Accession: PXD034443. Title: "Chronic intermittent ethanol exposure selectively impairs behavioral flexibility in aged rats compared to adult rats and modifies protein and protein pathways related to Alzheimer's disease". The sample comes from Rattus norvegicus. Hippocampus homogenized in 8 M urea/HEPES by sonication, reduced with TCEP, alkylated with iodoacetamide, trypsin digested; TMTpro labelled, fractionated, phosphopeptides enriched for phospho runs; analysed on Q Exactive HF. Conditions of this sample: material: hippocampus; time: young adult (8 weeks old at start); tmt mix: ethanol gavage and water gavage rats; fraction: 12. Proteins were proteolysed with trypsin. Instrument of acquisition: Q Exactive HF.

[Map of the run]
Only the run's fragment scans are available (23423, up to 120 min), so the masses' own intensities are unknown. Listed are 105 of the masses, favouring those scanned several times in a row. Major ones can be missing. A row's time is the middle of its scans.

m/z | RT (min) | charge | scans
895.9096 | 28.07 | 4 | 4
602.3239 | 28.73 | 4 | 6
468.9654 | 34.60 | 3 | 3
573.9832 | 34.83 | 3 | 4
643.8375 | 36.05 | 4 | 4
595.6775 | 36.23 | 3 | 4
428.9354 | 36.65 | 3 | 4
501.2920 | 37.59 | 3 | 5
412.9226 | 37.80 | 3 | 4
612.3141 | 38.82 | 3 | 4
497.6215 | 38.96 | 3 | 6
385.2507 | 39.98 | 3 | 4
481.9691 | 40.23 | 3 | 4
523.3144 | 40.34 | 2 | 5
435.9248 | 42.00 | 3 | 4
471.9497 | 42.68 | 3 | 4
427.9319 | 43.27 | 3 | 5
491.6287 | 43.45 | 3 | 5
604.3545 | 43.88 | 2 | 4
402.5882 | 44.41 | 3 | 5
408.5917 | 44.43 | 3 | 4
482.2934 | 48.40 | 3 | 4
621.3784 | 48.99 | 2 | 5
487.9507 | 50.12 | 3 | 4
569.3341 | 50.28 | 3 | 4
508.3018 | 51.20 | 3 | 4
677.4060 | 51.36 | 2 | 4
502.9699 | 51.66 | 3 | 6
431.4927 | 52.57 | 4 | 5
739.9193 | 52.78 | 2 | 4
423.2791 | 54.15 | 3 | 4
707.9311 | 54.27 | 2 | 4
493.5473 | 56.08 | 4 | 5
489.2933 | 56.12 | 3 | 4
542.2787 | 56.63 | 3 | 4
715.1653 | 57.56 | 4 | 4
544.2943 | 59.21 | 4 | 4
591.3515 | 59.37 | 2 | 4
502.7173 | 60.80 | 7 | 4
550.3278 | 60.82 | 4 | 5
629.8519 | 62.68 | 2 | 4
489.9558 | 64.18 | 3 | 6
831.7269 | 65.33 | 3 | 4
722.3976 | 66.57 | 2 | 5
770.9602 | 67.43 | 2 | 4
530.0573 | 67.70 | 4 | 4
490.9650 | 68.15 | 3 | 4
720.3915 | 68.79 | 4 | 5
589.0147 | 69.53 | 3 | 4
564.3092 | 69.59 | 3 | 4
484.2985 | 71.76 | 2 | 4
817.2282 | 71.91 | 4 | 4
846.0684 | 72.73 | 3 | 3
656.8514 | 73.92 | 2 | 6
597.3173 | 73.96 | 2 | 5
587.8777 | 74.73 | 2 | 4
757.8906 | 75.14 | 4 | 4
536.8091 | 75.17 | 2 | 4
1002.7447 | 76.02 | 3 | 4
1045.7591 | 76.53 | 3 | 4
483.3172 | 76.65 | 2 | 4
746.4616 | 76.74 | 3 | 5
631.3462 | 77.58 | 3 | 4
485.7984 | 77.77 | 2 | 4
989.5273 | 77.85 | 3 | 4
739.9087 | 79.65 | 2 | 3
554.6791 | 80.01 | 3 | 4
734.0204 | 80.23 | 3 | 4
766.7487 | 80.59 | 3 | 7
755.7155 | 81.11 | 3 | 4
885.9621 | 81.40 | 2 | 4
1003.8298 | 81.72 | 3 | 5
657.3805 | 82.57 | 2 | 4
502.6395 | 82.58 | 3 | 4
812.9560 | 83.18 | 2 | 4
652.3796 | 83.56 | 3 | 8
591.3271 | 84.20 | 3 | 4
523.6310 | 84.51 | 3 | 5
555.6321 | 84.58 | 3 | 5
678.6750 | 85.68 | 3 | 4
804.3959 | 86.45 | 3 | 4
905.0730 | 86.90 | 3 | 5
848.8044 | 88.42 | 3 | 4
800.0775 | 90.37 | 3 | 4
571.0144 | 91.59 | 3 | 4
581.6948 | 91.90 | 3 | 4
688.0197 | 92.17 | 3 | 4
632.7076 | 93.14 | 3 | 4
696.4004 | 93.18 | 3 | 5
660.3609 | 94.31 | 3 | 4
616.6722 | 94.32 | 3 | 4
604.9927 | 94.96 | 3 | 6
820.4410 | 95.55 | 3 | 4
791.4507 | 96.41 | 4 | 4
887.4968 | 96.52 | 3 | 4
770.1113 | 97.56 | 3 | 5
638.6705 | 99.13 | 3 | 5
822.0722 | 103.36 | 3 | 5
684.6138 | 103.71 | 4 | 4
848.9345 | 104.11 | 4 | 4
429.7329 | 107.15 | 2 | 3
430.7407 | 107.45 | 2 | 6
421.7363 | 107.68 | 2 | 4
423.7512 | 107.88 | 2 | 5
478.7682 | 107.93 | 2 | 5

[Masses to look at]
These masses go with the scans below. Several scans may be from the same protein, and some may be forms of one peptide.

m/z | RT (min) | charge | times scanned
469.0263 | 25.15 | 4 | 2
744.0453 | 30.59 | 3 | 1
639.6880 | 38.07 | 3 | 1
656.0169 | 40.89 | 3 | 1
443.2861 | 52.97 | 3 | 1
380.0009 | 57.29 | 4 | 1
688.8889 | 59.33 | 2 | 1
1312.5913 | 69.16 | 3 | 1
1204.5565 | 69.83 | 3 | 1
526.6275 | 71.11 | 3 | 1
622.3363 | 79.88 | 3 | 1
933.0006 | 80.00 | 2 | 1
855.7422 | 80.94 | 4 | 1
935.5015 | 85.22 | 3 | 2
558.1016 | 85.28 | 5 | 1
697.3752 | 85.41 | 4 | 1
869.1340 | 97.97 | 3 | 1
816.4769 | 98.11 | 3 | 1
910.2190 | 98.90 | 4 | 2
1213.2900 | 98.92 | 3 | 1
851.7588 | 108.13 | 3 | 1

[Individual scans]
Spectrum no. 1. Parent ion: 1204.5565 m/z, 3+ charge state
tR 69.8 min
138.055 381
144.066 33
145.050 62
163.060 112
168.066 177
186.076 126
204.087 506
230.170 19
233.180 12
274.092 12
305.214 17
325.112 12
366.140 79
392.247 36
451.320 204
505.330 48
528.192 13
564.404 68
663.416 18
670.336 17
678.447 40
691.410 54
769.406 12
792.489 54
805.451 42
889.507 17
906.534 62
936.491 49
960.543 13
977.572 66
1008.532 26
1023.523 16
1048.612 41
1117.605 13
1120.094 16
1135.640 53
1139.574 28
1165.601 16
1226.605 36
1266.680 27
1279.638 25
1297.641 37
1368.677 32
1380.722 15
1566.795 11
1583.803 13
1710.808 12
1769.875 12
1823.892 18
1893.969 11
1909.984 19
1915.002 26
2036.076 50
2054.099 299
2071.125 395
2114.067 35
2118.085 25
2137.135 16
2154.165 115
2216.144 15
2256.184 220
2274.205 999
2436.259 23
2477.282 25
Proposed peptides:
#1 (+304.21)-SLWN(+1540.53)MSAANNNIK(+304.21) (90%)
From: Oligodendrocyte-myelin glycoprotein (Omg, F7EYB9)
Peak labels:
451.320  y(1)
564.404  y(2)
678.447  y(3)
792.489  y(4)
906.534  y(5)
977.572  y(6)
1048.612  y(7)
1135.640  y(8)
1266.680  y(9)
1380.722  y(10)
1566.795  y(11)
392.247  b(1)
505.330  b(2)
691.410  b(3)
805.451  b(4)
936.491  b(5)
1023.523  b(6)
1165.601  b(8)
1279.638  b(9)
889.507  y(5)-17
960.543  y(6)-17
663.416  a(3)
138.055  HexNAc fragment
144.066  HexNAc fragment
168.066  HexNAc-2H2O
186.076  HexNAc-H2O
204.087  HexNAc
366.140  HexHexNAc
528.192  Hex2HexNAc
2071.125  Y0
2274.205  Y1
2477.282  Y2
305.214  intact tag

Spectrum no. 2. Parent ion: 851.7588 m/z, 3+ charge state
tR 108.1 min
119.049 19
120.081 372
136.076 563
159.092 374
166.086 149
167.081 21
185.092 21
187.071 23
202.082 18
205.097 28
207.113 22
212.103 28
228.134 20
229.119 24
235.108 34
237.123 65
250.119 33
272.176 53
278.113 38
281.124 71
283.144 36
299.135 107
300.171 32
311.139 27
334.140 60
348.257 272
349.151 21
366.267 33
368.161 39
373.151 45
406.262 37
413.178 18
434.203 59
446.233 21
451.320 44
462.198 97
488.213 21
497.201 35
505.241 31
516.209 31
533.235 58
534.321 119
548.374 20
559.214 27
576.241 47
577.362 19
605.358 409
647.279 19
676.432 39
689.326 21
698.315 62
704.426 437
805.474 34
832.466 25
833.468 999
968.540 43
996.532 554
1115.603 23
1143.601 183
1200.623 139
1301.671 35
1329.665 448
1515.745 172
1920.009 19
Proposed peptides:
#1 (+304.21)-TQAVEYFGEWILNPSNYAF (99%)
From: MAP kinase-activating death domain protein (Madd, O08873)
Peak labels:
166.086  y(1)
237.123  y(2)
698.315  y(6)
406.262  b(1)
534.321  b(2)
605.358  b(3)
704.426  b(4)
833.468  b(5)
996.532  b(6)
1143.601  b(7)
1200.623  b(8)
1329.665  b(9)
1515.745  b(10)
497.201  y(4)-17
577.362  a(3)
676.432  a(4)
805.474  a(5)
968.540  a(6)
1115.603  a(7)
1301.671  a(9)
167.081  internal-PS-18
185.092  internal-PS
187.071  internal-GE
202.082  internal-SN
205.097  internal-FG
207.113  internal-YA-28
212.103  internal-NP
228.134  internal-LN
229.119  internal-VE
235.108  internal-YA
250.119  internal-NY-28
272.176  internal-WI-28
278.113  internal-NY
281.124  internal-NPS-18
283.144  internal-YF-28
299.135  internal-NPS
300.171  internal-WI
311.139  internal-YF
334.140  internal-FGE
349.151  internal-NYA
368.161  internal-YFG
373.151  internal-GEW
413.178  internal-NPSN
462.198  internal-PSNY
533.235  internal-PSNYA
120.081  imm(F)
136.076  imm(Y)
159.092  imm(W)

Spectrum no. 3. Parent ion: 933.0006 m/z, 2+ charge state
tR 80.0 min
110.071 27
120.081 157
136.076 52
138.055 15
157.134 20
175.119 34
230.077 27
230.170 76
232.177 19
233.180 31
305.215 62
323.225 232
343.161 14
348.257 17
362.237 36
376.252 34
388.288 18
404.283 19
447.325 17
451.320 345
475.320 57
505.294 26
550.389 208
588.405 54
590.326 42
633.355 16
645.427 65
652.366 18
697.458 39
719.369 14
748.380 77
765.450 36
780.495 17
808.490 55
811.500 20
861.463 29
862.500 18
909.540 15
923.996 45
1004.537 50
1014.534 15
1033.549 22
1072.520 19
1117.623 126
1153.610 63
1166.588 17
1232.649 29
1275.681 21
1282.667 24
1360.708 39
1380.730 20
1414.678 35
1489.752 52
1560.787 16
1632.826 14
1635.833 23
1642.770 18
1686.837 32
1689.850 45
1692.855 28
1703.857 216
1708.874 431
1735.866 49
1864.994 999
Proposed peptides:
#1 (+304.21)-AEQDIATLEQSISR (90%)
From: Leucine-rich repeat flightless-interacting protein 2 (Lrrfip2, Q4V7E8)
Peak labels:
175.119  y(1)
590.326  y(5)
719.369  y(6)
1004.537  y(9)
1117.623  y(10)
1232.649  y(11)
1360.708  y(12)
1489.752  y(13)
376.252  b(1)
505.294  b(2)
633.355  b(3)
748.380  b(4)
861.463  b(5)
1033.549  b(7)
1275.681  b(9)
348.257  a(1)
923.996  precursor-18^2
1864.994  precursor
305.215  intact tag

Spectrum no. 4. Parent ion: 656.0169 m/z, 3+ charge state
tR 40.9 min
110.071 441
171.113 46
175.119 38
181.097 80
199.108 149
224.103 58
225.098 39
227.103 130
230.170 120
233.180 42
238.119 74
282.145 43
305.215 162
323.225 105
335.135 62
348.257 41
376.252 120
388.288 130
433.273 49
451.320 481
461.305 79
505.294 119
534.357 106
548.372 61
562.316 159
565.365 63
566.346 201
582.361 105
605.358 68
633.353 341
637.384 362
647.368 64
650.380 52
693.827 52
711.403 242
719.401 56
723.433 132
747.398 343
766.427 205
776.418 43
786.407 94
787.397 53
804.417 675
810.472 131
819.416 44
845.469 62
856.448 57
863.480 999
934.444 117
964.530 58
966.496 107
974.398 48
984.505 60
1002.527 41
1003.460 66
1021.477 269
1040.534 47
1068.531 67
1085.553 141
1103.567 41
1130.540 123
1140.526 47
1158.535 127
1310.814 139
Proposed peptides:
#1 (+304.21)-AEGANGPTTPEADK(+304.21) (99%)
From: Glutamate dehydrogenase 1, mitochondrial (Glud1, P10860)
Peak labels:
451.320  y(1)
566.346  y(2)
637.384  y(3)
766.427  y(4)
863.480  y(5)
964.530  y(6)
376.252  b(1)
505.294  b(2)
562.316  b(3)
633.353  b(4)
747.398  b(5)
804.417  b(6)
1002.527  b(8)
1103.567  b(9)
845.469  y(5)-18
786.407  b(6)-18
787.397  b(6)-17
984.505  b(8)-18
1085.553  b(9)-18
348.257  a(1)
605.358  a(4)
719.401  a(5)
776.418  a(6)
171.113  internal-PT-28
181.097  internal-PT-18
199.108  internal-PT
227.103  internal-PE
305.215  intact tag

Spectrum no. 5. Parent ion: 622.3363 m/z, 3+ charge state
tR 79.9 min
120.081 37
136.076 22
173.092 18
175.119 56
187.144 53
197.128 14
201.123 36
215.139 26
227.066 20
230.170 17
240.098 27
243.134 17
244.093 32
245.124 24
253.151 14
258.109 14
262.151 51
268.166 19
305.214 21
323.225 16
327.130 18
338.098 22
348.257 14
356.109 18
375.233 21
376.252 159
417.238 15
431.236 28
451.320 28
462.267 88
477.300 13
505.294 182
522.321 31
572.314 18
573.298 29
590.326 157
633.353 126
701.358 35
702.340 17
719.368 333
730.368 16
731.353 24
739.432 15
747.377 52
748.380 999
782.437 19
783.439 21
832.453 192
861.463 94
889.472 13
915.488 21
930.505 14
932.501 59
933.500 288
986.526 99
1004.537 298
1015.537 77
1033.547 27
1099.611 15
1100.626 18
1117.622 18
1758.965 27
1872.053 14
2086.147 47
The same neutral mass as scan 3, in a different charge state and at about the same time. The peaks in common include that scan's b(4), b(5), b(7), y(1), y(5), y(6), y(9) and y(10).
Proposed peptides:
#1 (+304.21)-AEQDIATLEQSISR (99%)
From: Leucine-rich repeat flightless-interacting protein 2 (Lrrfip2, Q4V7E8)
Peak labels:
175.119  y(1)
262.151  y(2)
375.233  y(3)
462.267  y(4)
590.326  y(5)
719.368  y(6)
832.453  y(7)
933.500  y(8)
1004.537  y(9)
1117.622  y(10)
376.252  b(1)
505.294  b(2)
633.353  b(3)
748.380  b(4)
861.463  b(5)
932.501  b(6)
1033.547  b(7)
245.124  y(2)-17
572.314  y(5)-18
573.298  y(5)-17
701.358  y(6)-18
702.340  y(6)-17
986.526  y(9)-18
1099.611  y(10)-18
730.368  b(4)-18
731.353  b(4)-17
1015.537  b(7)-18
348.257  a(1)
477.300  a(2)
173.092  internal-AT
187.144  internal-TL-28
197.128  internal-TL-18
201.123  internal-SI
215.139  internal-TL
240.098  internal-EQ-18
243.134  internal-LE
244.093  internal-QD
258.109  internal-EQ
305.214  intact tag

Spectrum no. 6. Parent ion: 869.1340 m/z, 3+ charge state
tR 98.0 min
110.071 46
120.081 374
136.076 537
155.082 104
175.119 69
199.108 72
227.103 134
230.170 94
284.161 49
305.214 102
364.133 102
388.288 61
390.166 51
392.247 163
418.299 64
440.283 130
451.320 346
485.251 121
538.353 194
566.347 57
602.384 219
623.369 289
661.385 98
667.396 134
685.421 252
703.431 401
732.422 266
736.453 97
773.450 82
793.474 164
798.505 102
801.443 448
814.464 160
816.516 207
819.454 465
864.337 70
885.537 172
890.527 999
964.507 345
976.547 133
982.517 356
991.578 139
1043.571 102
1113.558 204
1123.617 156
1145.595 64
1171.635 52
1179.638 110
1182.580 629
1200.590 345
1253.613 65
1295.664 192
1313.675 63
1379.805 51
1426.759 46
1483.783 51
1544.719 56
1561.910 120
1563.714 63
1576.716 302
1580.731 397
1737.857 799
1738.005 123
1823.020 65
Proposed peptides:
#1 (+304.21)-INEASYMSILGMTPGLGDK(+304.21) (99%)
From: Glutamate dehydrogenase 1, mitochondrial (Glud1, P10860)
Peak labels:
451.320  y(1)
566.347  y(2)
623.369  y(3)
736.453  y(4)
793.474  y(5)
890.527  y(6)
991.578  y(7)
1179.638  y(9)
418.299  b(1)
661.385  b(3)
732.422  b(4)
819.454  b(5)
982.517  b(6)
1113.558  b(7)
1200.590  b(8)
1313.675  b(9)
1426.759  b(10)
1483.783  b(11)
801.443  b(5)-18
964.507  b(6)-18
1182.580  b(8)-18
1295.664  b(9)-18
155.082  internal-PG
199.108  internal-TP
136.076  imm(Y)
305.214  intact tag

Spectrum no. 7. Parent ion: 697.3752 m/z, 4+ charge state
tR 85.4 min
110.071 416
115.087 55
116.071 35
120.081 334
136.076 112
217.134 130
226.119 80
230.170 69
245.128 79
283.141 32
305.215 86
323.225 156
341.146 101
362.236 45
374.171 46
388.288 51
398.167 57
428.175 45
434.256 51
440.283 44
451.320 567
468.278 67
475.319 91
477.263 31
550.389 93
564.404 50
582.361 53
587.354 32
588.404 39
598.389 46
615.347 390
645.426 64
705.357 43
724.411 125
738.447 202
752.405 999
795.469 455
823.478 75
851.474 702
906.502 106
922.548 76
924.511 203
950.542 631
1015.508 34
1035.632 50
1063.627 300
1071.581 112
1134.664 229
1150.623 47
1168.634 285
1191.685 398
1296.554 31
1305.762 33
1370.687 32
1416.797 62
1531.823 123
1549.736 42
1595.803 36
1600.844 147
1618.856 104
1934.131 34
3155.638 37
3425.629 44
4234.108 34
Proposed peptides:
#1 (+304.21)-YFHVVIAGPQDSPFEGGT(-18.01)FK(+304.21) (90%)
From: Ubiquitin-conjugating enzyme E2 N (Ube2n, Q9EQX9)
Peak labels:
451.320  y(1)
598.389  y(2)
738.447  y(4)
795.469  y(5)
924.511  y(6)
1071.581  y(7)
1168.634  y(8)
1370.687  y(10)
1595.803  y(12)
468.278  b(1)
615.347  b(2)
752.405  b(3)
851.474  b(4)
950.542  b(5)
1063.627  b(6)
1134.664  b(7)
1191.685  b(8)
1416.797  b(10)
1531.823  b(11)
1618.856  b(12)
906.502  y(6)-18
1150.623  y(8)-18
1600.844  b(12)-18
440.283  a(1)
587.354  a(2)
724.411  a(3)
823.478  a(4)
922.548  a(5)
1035.632  a(6)
217.134  internal-PF-28
226.119  internal-PQ
245.128  internal-PF
283.141  internal-GPQ
341.146  internal-PQD
374.171  internal-PFE
398.167  internal-GPQD
428.175  internal-PQDS
110.071  imm(H)
120.081  imm(F)
136.076  imm(Y)
305.215  intact tag

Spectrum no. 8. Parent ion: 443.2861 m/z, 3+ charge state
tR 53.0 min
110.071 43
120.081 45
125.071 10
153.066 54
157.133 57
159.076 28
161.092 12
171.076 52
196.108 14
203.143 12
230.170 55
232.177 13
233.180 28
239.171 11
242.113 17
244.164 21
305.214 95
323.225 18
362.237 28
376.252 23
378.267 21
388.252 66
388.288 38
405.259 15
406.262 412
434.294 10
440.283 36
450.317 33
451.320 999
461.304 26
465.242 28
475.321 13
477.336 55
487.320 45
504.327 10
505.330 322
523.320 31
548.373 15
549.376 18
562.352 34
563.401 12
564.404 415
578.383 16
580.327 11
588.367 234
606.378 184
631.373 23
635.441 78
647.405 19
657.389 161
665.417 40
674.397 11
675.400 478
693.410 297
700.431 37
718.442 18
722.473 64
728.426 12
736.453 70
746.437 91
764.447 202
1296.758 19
Proposed peptides:
#1 (+304.21)-TVTSALK(+304.21) (99%)
From: Rho GTPase-activating protein 26 (Arhgap26, A0A8I6APL5)
Peak labels:
451.320  y(1)
564.404  y(2)
635.441  y(3)
722.473  y(4)
406.262  b(1)
505.330  b(2)
606.378  b(3)
693.410  b(4)
764.447  b(5)
434.294  y(1)-17
487.320  b(2)-18
588.367  b(3)-18
675.400  b(4)-18
746.437  b(5)-18
378.267  a(1)
477.336  a(2)
578.383  a(3)
665.417  a(4)
736.453  a(5)
159.076  internal-SA
305.214  intact tag

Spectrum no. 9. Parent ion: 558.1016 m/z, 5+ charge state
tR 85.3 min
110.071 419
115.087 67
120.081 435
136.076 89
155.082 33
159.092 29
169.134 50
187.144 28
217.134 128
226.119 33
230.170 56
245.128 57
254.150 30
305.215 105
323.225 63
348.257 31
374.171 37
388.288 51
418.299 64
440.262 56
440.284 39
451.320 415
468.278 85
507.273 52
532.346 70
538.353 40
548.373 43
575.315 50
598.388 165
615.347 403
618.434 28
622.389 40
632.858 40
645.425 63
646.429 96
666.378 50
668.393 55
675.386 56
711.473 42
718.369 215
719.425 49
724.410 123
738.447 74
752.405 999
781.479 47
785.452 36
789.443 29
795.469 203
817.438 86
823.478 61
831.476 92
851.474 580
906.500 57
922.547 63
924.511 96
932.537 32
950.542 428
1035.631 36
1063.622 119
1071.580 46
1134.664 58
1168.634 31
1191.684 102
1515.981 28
The same neutral mass as scan 7, at another charge and at about the same time. The peaks in common include scan 7's b(8), y(1), y(2), y(4), y(5), y(6), y(7) and y(8).
Proposed peptides:
#1 (+304.21)-YFHVVIAGPQDSPFEGGT(-18.01)FK(+304.21) (85%)
From: Ubiquitin-conjugating enzyme E2 N (Ube2n, Q9EQX9)
Peak labels:
451.320  y(1)
598.388  y(2)
738.447  y(4)
795.469  y(5)
924.511  y(6)
1071.580  y(7)
1168.634  y(8)
468.278  b(1)
615.347  b(2)
752.405  b(3)
851.474  b(4)
950.542  b(5)
1063.622  b(6)
1134.664  b(7)
1191.684  b(8)
906.500  y(6)-18
932.537  b(5)-18
440.284  a(1)
724.410  a(3)
823.478  a(4)
922.547  a(5)
1035.631  a(6)
155.082  internal-GP
217.134  internal-PF-28
226.119  internal-PQ
245.128  internal-PF
374.171  internal-PFE
110.071  imm(H)
120.081  imm(F)
136.076  imm(Y)
305.215  intact tag

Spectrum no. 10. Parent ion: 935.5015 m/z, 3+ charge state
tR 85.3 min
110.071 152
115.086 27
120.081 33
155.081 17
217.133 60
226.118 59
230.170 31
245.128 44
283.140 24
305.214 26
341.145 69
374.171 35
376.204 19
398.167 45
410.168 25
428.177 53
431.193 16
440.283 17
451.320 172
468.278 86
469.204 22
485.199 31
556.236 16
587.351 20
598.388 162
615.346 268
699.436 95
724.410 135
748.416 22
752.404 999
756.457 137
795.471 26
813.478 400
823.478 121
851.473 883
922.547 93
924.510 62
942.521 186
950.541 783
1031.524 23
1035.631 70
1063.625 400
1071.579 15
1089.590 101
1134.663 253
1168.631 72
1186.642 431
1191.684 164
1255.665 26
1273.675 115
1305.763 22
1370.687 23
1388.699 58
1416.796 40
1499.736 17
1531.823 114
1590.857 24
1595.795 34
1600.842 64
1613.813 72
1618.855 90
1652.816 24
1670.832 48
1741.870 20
Against scan 7, this peptide measures about 18.01 Da heavier. The peaks in common include scan 7's b(6), b(7), b(8), b(10), b(11), b(12), y(1) and y(2). Shifted by that mass: that scan's y(4) to 756.457, y(5) to 813.478, y(6) to 942.521, y(7) to 1089.590, y(8) to 1186.642.
Proposed peptides:
#1 (+304.21)-YFHVVIAGPQDSPFEGGTFK(+304.21) (99%)
From: Ubiquitin-conjugating enzyme E2 N (Ube2n, Q9EQX9)
Peak labels:
451.320  y(1)
598.388  y(2)
699.436  y(3)
756.457  y(4)
813.478  y(5)
942.521  y(6)
1089.590  y(7)
1186.642  y(8)
1273.675  y(9)
1388.699  y(10)
1613.813  y(12)
1670.832  y(13)
1741.870  y(14)
468.278  b(1)
615.346  b(2)
752.404  b(3)
851.473  b(4)
950.541  b(5)
1063.625  b(6)
1134.663  b(7)
1191.684  b(8)
1416.796  b(10)
1531.823  b(11)
1618.855  b(12)
795.471  y(5)-18
924.510  y(6)-18
1071.579  y(7)-18
1168.631  y(8)-18
1255.665  y(9)-18
1370.687  y(10)-18
1499.736  y(11)-17
1595.795  y(12)-18
1652.816  y(13)-18
1600.842  b(12)-18
440.283  a(1)
587.351  a(2)
724.410  a(3)
823.478  a(4)
922.547  a(5)
1035.631  a(6)
1590.857  a(12)
155.081  internal-GP
217.133  internal-PF-28
226.118  internal-PQ
245.128  internal-PF
283.140  internal-GPQ
341.145  internal-PQD
374.171  internal-PFE
398.167  internal-GPQD
428.177  internal-PQDS
431.193  internal-PFEG
110.071  imm(H)
120.081  imm(F)
305.214  intact tag

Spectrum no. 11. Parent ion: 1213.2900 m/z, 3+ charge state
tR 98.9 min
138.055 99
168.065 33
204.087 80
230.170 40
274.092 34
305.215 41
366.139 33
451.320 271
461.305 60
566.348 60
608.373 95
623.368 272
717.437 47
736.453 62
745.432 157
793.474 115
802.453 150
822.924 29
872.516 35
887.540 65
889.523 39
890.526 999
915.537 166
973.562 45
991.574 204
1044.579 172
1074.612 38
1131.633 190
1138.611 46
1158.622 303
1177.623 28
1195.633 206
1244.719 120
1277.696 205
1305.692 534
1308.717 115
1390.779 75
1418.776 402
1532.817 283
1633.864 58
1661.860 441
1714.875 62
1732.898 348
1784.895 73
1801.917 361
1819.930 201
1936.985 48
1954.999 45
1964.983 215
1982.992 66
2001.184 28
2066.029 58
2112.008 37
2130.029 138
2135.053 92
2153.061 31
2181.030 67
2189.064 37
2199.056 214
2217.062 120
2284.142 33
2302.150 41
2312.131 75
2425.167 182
Compared with scan 6, this peptide measures about 1032.47 Da heavier. The peaks in common include that scan's y(1), y(2), y(3), y(4), y(5), y(6) and y(7).
Proposed peptides:
#1 (+304.21)-GVFHGIENFINEASYM(+15.99)SILGM(+15.99)TPGLGDK(+304.21) (99%)
From: Glutamate dehydrogenase 1, mitochondrial (Glud1, P10860)
Peak labels:
451.320  y(1)
566.348  y(2)
623.368  y(3)
736.453  y(4)
793.474  y(5)
890.526  y(6)
991.574  y(7)
1138.611  y(8)
1195.633  y(9)
1308.717  y(10)
461.305  b(2)
608.373  b(3)
745.432  b(4)
802.453  b(5)
915.537  b(6)
1044.579  b(7)
1158.622  b(8)
1305.692  b(9)
1418.776  b(10)
1532.817  b(11)
1661.860  b(12)
1732.898  b(13)
1819.930  b(14)
1982.992  b(15)
2130.029  b(16)
2217.062  b(17)
872.516  y(6)-18
973.562  y(7)-18
1074.612  y(8)-64
1131.633  y(9)-64
1177.623  y(9)-18
1244.719  y(10)-64
822.924  b(12)-17^2
1714.875  b(13)-18
1801.917  b(14)-18
1964.983  b(15)-18
2066.029  b(16)-64
2112.008  b(16)-18
2153.061  b(17)-64
2199.056  b(17)-18
2312.131  b(18)-18
717.437  a(4)
887.540  a(6)
1277.696  a(9)
1390.779  a(10)
1633.864  a(12)
1954.999  a(15)
2189.064  a(17)
305.215  intact tag

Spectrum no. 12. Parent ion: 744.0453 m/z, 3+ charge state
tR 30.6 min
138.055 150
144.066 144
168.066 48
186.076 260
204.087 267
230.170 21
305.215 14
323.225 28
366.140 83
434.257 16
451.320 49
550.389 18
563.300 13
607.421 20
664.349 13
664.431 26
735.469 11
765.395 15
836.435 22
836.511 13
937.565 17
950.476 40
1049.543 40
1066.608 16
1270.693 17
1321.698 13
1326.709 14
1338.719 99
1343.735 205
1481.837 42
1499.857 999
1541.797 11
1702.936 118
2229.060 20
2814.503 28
Proposed peptides:
#1 (+304.21)-EETTANVK(+304.21) and O-linked sugar of composition HexNAc2Hex2 (+730.264 Da), position not fixed by the fragments (90%)
From: Oligodendrocyte-myelin glycoprotein (Omg, F7EYB9)
Peak labels:
451.320  y(1)
550.389  y(2)
664.431  y(3)
735.469  y(4)
836.511  y(5)
937.565  y(6)
1066.608  y(7)
434.257  b(1)
563.300  b(2)
664.349  b(3)
765.395  b(4)
836.435  b(5)
950.476  b(6)
1049.543  b(7)
138.055  HexNAc fragment
144.066  HexNAc fragment
168.066  HexNAc-2H2O
186.076  HexNAc-H2O
204.087  HexNAc
366.140  HexHexNAc
1499.857  Y0
1702.936  Y1
305.215  intact tag

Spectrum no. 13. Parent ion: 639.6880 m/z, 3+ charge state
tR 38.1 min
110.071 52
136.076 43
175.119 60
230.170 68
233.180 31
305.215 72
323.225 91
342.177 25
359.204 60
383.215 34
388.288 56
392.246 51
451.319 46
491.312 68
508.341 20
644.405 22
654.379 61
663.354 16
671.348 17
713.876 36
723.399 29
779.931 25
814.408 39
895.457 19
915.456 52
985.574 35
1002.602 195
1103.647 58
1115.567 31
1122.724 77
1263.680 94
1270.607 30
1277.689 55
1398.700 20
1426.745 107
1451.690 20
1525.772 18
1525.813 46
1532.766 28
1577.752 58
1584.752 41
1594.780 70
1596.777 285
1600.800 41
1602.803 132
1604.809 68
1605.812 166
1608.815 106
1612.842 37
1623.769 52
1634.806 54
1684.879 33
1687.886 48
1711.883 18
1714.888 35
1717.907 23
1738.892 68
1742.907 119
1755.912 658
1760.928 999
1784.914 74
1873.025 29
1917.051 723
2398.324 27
Proposed peptides:
#1 (+304.21)-SVYC(+57.02)TPNK(+304.21)PSR (99%)
From: Sarcoplasmic/endoplasmic reticulum calcium ATPase 2 (Atp2a2, P11507)
Peak labels:
175.119  y(1)
359.204  y(3)
1002.602  y(6)
1103.647  y(7)
1263.680  y(8)
1426.745  y(9)
713.876  y(9)^2
1525.813  y(10)
392.246  b(1)
491.312  b(2)
654.379  b(3)
814.408  b(4)
915.456  b(5)
779.931  b(8)^2
342.177  y(3)-17
985.574  y(6)-17
1917.051  precursor
644.405  internal-PNK(+304.21)
136.076  imm(Y)
305.215  intact tag

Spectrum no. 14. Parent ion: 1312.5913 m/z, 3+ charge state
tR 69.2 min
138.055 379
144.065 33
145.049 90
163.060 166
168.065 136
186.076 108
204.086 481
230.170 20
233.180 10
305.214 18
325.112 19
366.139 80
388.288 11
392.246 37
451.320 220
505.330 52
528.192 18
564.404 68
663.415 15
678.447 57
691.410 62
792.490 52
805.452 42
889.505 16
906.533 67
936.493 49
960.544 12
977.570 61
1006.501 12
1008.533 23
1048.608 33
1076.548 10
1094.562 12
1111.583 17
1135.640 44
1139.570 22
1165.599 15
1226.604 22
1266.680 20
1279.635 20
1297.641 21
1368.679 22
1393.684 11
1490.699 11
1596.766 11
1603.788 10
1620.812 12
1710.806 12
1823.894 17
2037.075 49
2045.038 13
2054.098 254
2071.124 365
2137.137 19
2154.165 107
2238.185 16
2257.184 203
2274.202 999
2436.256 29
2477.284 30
Proposed peptides:
#1 (+304.21)-SLWN(+1864.63)MSAANNNIK(+304.21) (90%)
From: Oligodendrocyte-myelin glycoprotein (Omg, F7EYB9)
Peak labels:
451.320  y(1)
564.404  y(2)
678.447  y(3)
792.490  y(4)
906.533  y(5)
977.570  y(6)
1048.608  y(7)
1135.640  y(8)
1266.680  y(9)
392.246  b(1)
505.330  b(2)
691.410  b(3)
805.452  b(4)
936.493  b(5)
1094.562  b(7)
1165.599  b(8)
1279.635  b(9)
1393.684  b(10)
1620.812  b(12)
889.505  y(5)-17
960.544  y(6)-17
1006.501  b(6)-17
1076.548  b(7)-18
1490.699  b(11)-17
1603.788  b(12)-17
663.415  a(3)
138.055  HexNAc fragment
144.065  HexNAc fragment
168.065  HexNAc-2H2O
186.076  HexNAc-H2O
204.086  HexNAc
366.139  HexHexNAc
528.192  Hex2HexNAc
2071.124  Y0
2274.202  Y1
2477.284  Y2
305.214  intact tag

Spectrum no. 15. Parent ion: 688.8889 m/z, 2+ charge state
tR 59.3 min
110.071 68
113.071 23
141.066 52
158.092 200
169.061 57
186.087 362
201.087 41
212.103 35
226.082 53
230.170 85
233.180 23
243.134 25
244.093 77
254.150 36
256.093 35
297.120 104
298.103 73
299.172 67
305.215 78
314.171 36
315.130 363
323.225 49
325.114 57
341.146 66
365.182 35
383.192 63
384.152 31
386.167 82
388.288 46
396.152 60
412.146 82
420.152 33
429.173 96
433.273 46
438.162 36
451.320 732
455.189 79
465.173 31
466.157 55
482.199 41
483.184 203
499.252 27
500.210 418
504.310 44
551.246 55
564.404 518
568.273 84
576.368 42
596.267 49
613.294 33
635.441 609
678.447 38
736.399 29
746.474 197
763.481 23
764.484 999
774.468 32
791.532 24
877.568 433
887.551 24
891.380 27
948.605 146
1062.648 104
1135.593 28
Proposed peptides:
#1 NAENAIEALK(+304.21) (99%)
From: Sarcoplasmic/endoplasmic reticulum calcium ATPase 2 (Atp2a2, P11507) (or a close relative)
Peak labels:
451.320  y(1)
564.404  y(2)
635.441  y(3)
764.484  y(4)
877.568  y(5)
948.605  y(6)
1062.648  y(7)
186.087  b(2)
315.130  b(3)
429.173  b(4)
500.210  b(5)
613.294  b(6)
746.474  y(4)-18
169.061  b(2)-17
297.120  b(3)-18
298.103  b(3)-17
412.146  b(4)-17
482.199  b(5)-18
483.184  b(5)-17
596.267  b(6)-17
158.092  a(2)
201.087  internal-AE
226.082  internal-EN-18
243.134  internal-IE
244.093  internal-EN
299.172  internal-NAI
314.171  internal-AIE
386.167  internal-AENA
305.215  intact tag

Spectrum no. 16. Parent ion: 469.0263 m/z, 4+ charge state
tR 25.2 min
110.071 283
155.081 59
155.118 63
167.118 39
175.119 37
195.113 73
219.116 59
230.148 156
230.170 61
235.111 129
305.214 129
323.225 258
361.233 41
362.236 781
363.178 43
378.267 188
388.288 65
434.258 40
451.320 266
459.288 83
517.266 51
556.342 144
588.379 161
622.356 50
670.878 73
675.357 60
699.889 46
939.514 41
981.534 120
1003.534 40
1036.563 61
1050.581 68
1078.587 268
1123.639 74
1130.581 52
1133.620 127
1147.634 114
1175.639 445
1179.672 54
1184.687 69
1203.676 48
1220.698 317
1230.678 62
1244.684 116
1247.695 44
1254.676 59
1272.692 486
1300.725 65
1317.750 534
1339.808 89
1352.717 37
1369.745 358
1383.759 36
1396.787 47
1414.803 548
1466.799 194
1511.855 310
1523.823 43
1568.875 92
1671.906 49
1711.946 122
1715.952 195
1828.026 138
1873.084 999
Proposed peptides: no peptide assigned

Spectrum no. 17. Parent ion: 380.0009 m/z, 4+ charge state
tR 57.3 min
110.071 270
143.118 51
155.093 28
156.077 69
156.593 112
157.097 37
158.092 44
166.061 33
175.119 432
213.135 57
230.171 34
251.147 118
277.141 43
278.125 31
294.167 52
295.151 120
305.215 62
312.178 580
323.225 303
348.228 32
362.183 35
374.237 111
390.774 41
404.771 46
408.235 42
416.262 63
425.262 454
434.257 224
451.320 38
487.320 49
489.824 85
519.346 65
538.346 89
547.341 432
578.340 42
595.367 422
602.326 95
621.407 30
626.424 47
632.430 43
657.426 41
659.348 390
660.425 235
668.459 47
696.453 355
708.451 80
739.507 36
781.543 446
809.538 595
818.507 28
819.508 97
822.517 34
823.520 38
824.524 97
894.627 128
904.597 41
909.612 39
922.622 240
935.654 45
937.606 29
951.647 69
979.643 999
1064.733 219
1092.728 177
Proposed peptides:
#1 (+304.21)-EK(+304.21)LLLHR (70%)
Peak labels:
175.119  y(1)
312.178  y(2)
156.593  y(2)^2
425.262  y(3)
213.135  y(3)^2
538.346  y(4)
434.257  b(1)
979.643  b(3)
1092.728  b(4)
158.092  y(1)-17
294.167  y(2)-18
295.151  y(2)-17
408.235  y(3)-17
951.647  a(3)
1064.733  a(4)
110.071  imm(H)
305.215  intact tag

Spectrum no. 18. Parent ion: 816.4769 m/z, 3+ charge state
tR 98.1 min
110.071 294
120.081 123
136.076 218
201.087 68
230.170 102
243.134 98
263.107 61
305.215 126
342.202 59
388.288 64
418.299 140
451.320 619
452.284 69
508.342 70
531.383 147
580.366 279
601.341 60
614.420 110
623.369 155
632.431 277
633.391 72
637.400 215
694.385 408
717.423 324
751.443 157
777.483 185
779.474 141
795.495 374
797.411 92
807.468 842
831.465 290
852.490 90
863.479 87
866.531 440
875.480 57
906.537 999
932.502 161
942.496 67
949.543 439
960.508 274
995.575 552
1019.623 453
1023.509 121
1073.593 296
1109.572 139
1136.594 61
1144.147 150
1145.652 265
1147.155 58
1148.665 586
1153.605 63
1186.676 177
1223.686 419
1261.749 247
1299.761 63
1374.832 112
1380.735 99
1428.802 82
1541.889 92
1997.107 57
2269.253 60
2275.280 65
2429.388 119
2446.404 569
Proposed peptides:
#1 (+304.21)-FQNIVIEILIENHEK(+304.21) (99%)
From: Rho GTPase-activating protein 26 (Arhgap26, A0A8I6APL5)
Peak labels:
451.320  y(1)
580.366  y(2)
717.423  y(3)
831.465  y(4)
960.508  y(5)
1073.593  y(6)
1186.676  y(7)
1299.761  y(8)
1428.802  y(9)
1541.889  y(10)
623.369  y(13)^3
452.284  b(1)
694.385  b(3)
807.468  b(4)
906.537  b(5)
1019.623  b(6)
1148.665  b(7)
1261.749  b(8)
1374.832  b(9)
1997.107  b(14)
942.496  y(5)-18
779.474  a(4)
243.134  internal-IE
342.202  internal-VIE
110.071  imm(H)
120.081  imm(F)
305.215  intact tag
Probable co-eluting peptide: (+304.21)-LLTYAEIDIC(+57.02)PTNWK(+304.21) (3+), giving b(2) 531.383, b(3) 632.431, y(2) 637.400, y(3) 751.443, b(4) 795.495, y(4) 852.490, b(5) 866.531, y(5) 949.543, b(6) 995.575, y(6) 1109.572, b(8) 1223.686

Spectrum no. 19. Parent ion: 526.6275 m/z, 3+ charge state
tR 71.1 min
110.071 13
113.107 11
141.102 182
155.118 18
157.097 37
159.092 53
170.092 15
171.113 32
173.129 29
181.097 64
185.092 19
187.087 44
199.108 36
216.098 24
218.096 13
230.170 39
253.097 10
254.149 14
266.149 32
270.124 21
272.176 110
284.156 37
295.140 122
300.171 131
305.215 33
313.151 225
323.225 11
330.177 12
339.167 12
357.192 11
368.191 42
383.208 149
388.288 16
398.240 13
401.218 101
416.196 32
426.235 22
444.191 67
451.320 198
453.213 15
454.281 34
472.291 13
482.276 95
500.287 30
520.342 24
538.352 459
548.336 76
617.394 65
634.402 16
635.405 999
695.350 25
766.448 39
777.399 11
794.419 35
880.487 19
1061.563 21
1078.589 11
Proposed peptides:
#1 LWTVPTNMPSK(+304.21) (99%)
From: Oligodendrocyte-myelin glycoprotein (Omg, F7EYB9)
Peak labels:
451.320  y(1)
538.352  y(2)
635.405  y(3)
766.448  y(4)
880.487  y(5)
1078.589  y(7)
300.171  b(2)
401.218  b(3)
500.287  b(4)
520.342  y(2)-18
617.394  y(3)-18
1061.563  y(7)-17
383.208  b(3)-18
482.276  b(4)-18
794.419  b(7)-18
272.176  a(2)
472.291  a(4)
157.097  internal-PS-28
171.113  internal-PT-28
181.097  internal-PT-18
185.092  internal-PS
199.108  internal-PT
216.098  internal-TN
295.140  internal-PTN-18
313.151  internal-PTN
444.191  internal-PTNM
159.092  imm(W)
305.215  intact tag

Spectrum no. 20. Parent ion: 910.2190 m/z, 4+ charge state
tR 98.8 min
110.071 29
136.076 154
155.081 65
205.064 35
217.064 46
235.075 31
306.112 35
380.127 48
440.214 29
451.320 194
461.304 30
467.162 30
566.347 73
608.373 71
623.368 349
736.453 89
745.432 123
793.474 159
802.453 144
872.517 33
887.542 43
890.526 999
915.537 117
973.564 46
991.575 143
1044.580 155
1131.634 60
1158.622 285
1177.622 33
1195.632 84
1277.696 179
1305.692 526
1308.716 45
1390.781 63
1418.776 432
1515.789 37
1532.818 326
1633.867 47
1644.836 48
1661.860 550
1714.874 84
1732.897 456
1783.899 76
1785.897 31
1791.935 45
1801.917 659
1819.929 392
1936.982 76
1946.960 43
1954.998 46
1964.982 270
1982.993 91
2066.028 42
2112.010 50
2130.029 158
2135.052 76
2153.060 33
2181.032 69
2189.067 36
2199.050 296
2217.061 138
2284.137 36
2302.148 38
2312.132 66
Same neutral mass as scan 11, in a different charge state and at about the same time. Recurring here: that scan's y(2), y(3), y(4), y(5), y(6), y(7), y(9) and y(10).
Proposed peptides:
#1 (+304.21)-GVFHGIENFINEASYM(+15.99)SILGM(+15.99)TPGLGDK(+304.21) (99%)
From: Glutamate dehydrogenase 1, mitochondrial (Glud1, P10860)
Peak labels:
451.320  y(1)
566.347  y(2)
623.368  y(3)
736.453  y(4)
793.474  y(5)
890.526  y(6)
991.575  y(7)
1195.632  y(9)
1308.716  y(10)
461.304  b(2)
608.373  b(3)
745.432  b(4)
802.453  b(5)
915.537  b(6)
1044.580  b(7)
1158.622  b(8)
1305.692  b(9)
1418.776  b(10)
1532.818  b(11)
1661.860  b(12)
1732.897  b(13)
1819.929  b(14)
1982.993  b(15)
2130.029  b(16)
2217.061  b(17)
872.517  y(6)-18
973.564  y(7)-18
1131.634  y(9)-64
1177.622  y(9)-18
1515.789  b(11)-17
1644.836  b(12)-17
1714.874  b(13)-18
1801.917  b(14)-18
1964.982  b(15)-18
2066.028  b(16)-64
2112.010  b(16)-18
2153.060  b(17)-64
2199.050  b(17)-18
2312.132  b(18)-18
887.542  a(6)
1277.696  a(9)
1390.781  a(10)
1633.867  a(12)
1791.935  a(14)
1954.998  a(15)
2189.067  a(17)
155.081  internal-PG
205.064  internal-GM(+15.99)
217.064  internal-M(+15.99)S-18
235.075  internal-M(+15.99)S
306.112  internal-GM(+15.99)T
440.214  internal-PGLGD
110.071  imm(H)
136.076  imm(Y)

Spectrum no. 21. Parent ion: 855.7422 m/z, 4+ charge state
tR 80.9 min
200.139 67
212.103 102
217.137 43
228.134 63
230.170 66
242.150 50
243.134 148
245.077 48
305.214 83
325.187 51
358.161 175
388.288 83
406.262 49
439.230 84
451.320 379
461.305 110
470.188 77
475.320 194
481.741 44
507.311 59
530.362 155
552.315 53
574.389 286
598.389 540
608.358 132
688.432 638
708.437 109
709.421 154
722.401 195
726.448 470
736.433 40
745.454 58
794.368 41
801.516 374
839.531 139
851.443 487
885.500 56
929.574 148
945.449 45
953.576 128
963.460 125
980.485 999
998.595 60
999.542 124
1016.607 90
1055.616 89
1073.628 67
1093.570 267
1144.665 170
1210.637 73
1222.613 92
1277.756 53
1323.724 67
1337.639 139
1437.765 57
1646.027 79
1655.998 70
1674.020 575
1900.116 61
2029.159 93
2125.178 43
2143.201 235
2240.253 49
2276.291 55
Proposed peptides:
#1 (+304.21)-GLVNLQSGAPK(+304.21)PEENPNLNIQFK(+304.21) (99%)
From: AP-3 complex subunit mu-1 (Ap3m1, P53676)
Peak labels:
451.320  y(1)
598.389  y(2)
726.448  y(3)
839.531  y(4)
953.576  y(5)
1277.756  y(8)
2276.291  y(14)
475.320  b(2)
574.389  b(3)
688.432  b(4)
801.516  b(5)
929.574  b(6)
1016.607  b(7)
1073.628  b(8)
1144.665  b(9)
1674.020  b(11)
1900.116  b(13)
2029.159  b(14)
2143.201  b(15)
2240.253  b(16)
708.437  y(3)-18
709.421  y(3)-17
998.595  b(7)-18
1055.616  b(8)-18
1655.998  b(11)-18
2125.178  b(15)-18
1646.027  a(11)
200.139  internal-NL-28
212.103  internal-NP
228.134  internal-NL
242.150  internal-LQ
325.187  internal-PNL
439.230  internal-NPNL
470.188  internal-PEEN
530.362  internal-PK(+304.21)
552.315  internal-PNLNI
885.500  internal-PK(+304.21)PEE
999.542  internal-PK(+304.21)PEEN
305.214  intact tag

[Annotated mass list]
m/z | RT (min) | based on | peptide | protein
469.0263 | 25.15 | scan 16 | unknown | -
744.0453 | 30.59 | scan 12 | (+304.21)-EETTANVK(+304.21) and O-linked sugar of composition HexNAc2Hex2 (+730.264 Da), position not fixed by the fragments | Omg
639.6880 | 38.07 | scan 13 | (+304.21)-SVYC(+57.02)TPNK(+304.21)PSR | Atp2a2
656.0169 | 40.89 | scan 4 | (+304.21)-AEGANGPTTPEADK(+304.21) | Glud1
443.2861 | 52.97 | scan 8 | (+304.21)-TVTSALK(+304.21) | Arhgap26
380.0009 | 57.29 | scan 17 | (+304.21)-EK(+304.21)LLLHR (uncertain) | -
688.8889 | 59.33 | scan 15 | NAENAIEALK(+304.21) | Atp2a2 (or a close relative)
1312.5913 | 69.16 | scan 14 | (+304.21)-SLWN(+1864.63)MSAANNNIK(+304.21) | Omg
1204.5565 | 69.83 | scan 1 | (+304.21)-SLWN(+1540.53)MSAANNNIK(+304.21) | Omg
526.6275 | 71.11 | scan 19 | LWTVPTNMPSK(+304.21) | Omg
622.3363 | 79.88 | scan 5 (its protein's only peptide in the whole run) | (+304.21)-AEQDIATLEQSISR | Lrrfip2 (rests on one peptide)
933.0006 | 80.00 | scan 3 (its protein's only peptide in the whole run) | (+304.21)-AEQDIATLEQSISR | Lrrfip2 (rests on one peptide)
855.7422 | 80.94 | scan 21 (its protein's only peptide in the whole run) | (+304.21)-GLVNLQSGAPK(+304.21)PEENPNLNIQFK(+304.21) | Ap3m1 (rests on one peptide)
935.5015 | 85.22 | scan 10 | (+304.21)-YFHVVIAGPQDSPFEGGTFK(+304.21) | Ube2n
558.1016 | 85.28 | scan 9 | (+304.21)-YFHVVIAGPQDSPFEGGT(-18.01)FK(+304.21) | Ube2n
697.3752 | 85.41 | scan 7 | (+304.21)-YFHVVIAGPQDSPFEGGT(-18.01)FK(+304.21) | Ube2n
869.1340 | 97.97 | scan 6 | (+304.21)-INEASYMSILGMTPGLGDK(+304.21) | Glud1
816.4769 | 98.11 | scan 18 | (+304.21)-FQNIVIEILIENHEK(+304.21) | Arhgap26
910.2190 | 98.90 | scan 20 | (+304.21)-GVFHGIENFINEASYM(+15.99)SILGM(+15.99)TPGLGDK(+304.21) | Glud1
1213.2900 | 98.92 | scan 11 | (+304.21)-GVFHGIENFINEASYM(+15.99)SILGM(+15.99)TPGLGDK(+304.21) | Glud1
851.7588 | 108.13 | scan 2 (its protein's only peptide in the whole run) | (+304.21)-TQAVEYFGEWILNPSNYAF | Madd (rests on one peptide)

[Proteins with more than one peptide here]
- Scans 1, 12, 14 and 19: 3 peptides of Oligodendrocyte-myelin glycoprotein (Omg, F7EYB9). These scans cover residues 103-115, 161-171 and 408-415 of its 443 residues.
- Scans 4, 6, 11 and 20: 3 peptides of Glutamate dehydrogenase 1, mitochondrial (Glud1, P10860). These scans cover residues 275-302 and 402-415 of its 558 residues.
- Scans 8 and 18: 2 peptides of Rho GTPase-activating protein 26 (Arhgap26, A0A8I6APL5). These scans cover residues 448-454 and 552-566 of its 814 residues.
- Scans 13 and 15: 2 peptides of Sarcoplasmic/endoplasmic reticulum calcium ATPase 2 (Atp2a2, P11507). These scans cover residues 111-120 and 495-505 of its 1043 residues. 1 of the peptides could also come from a close relative.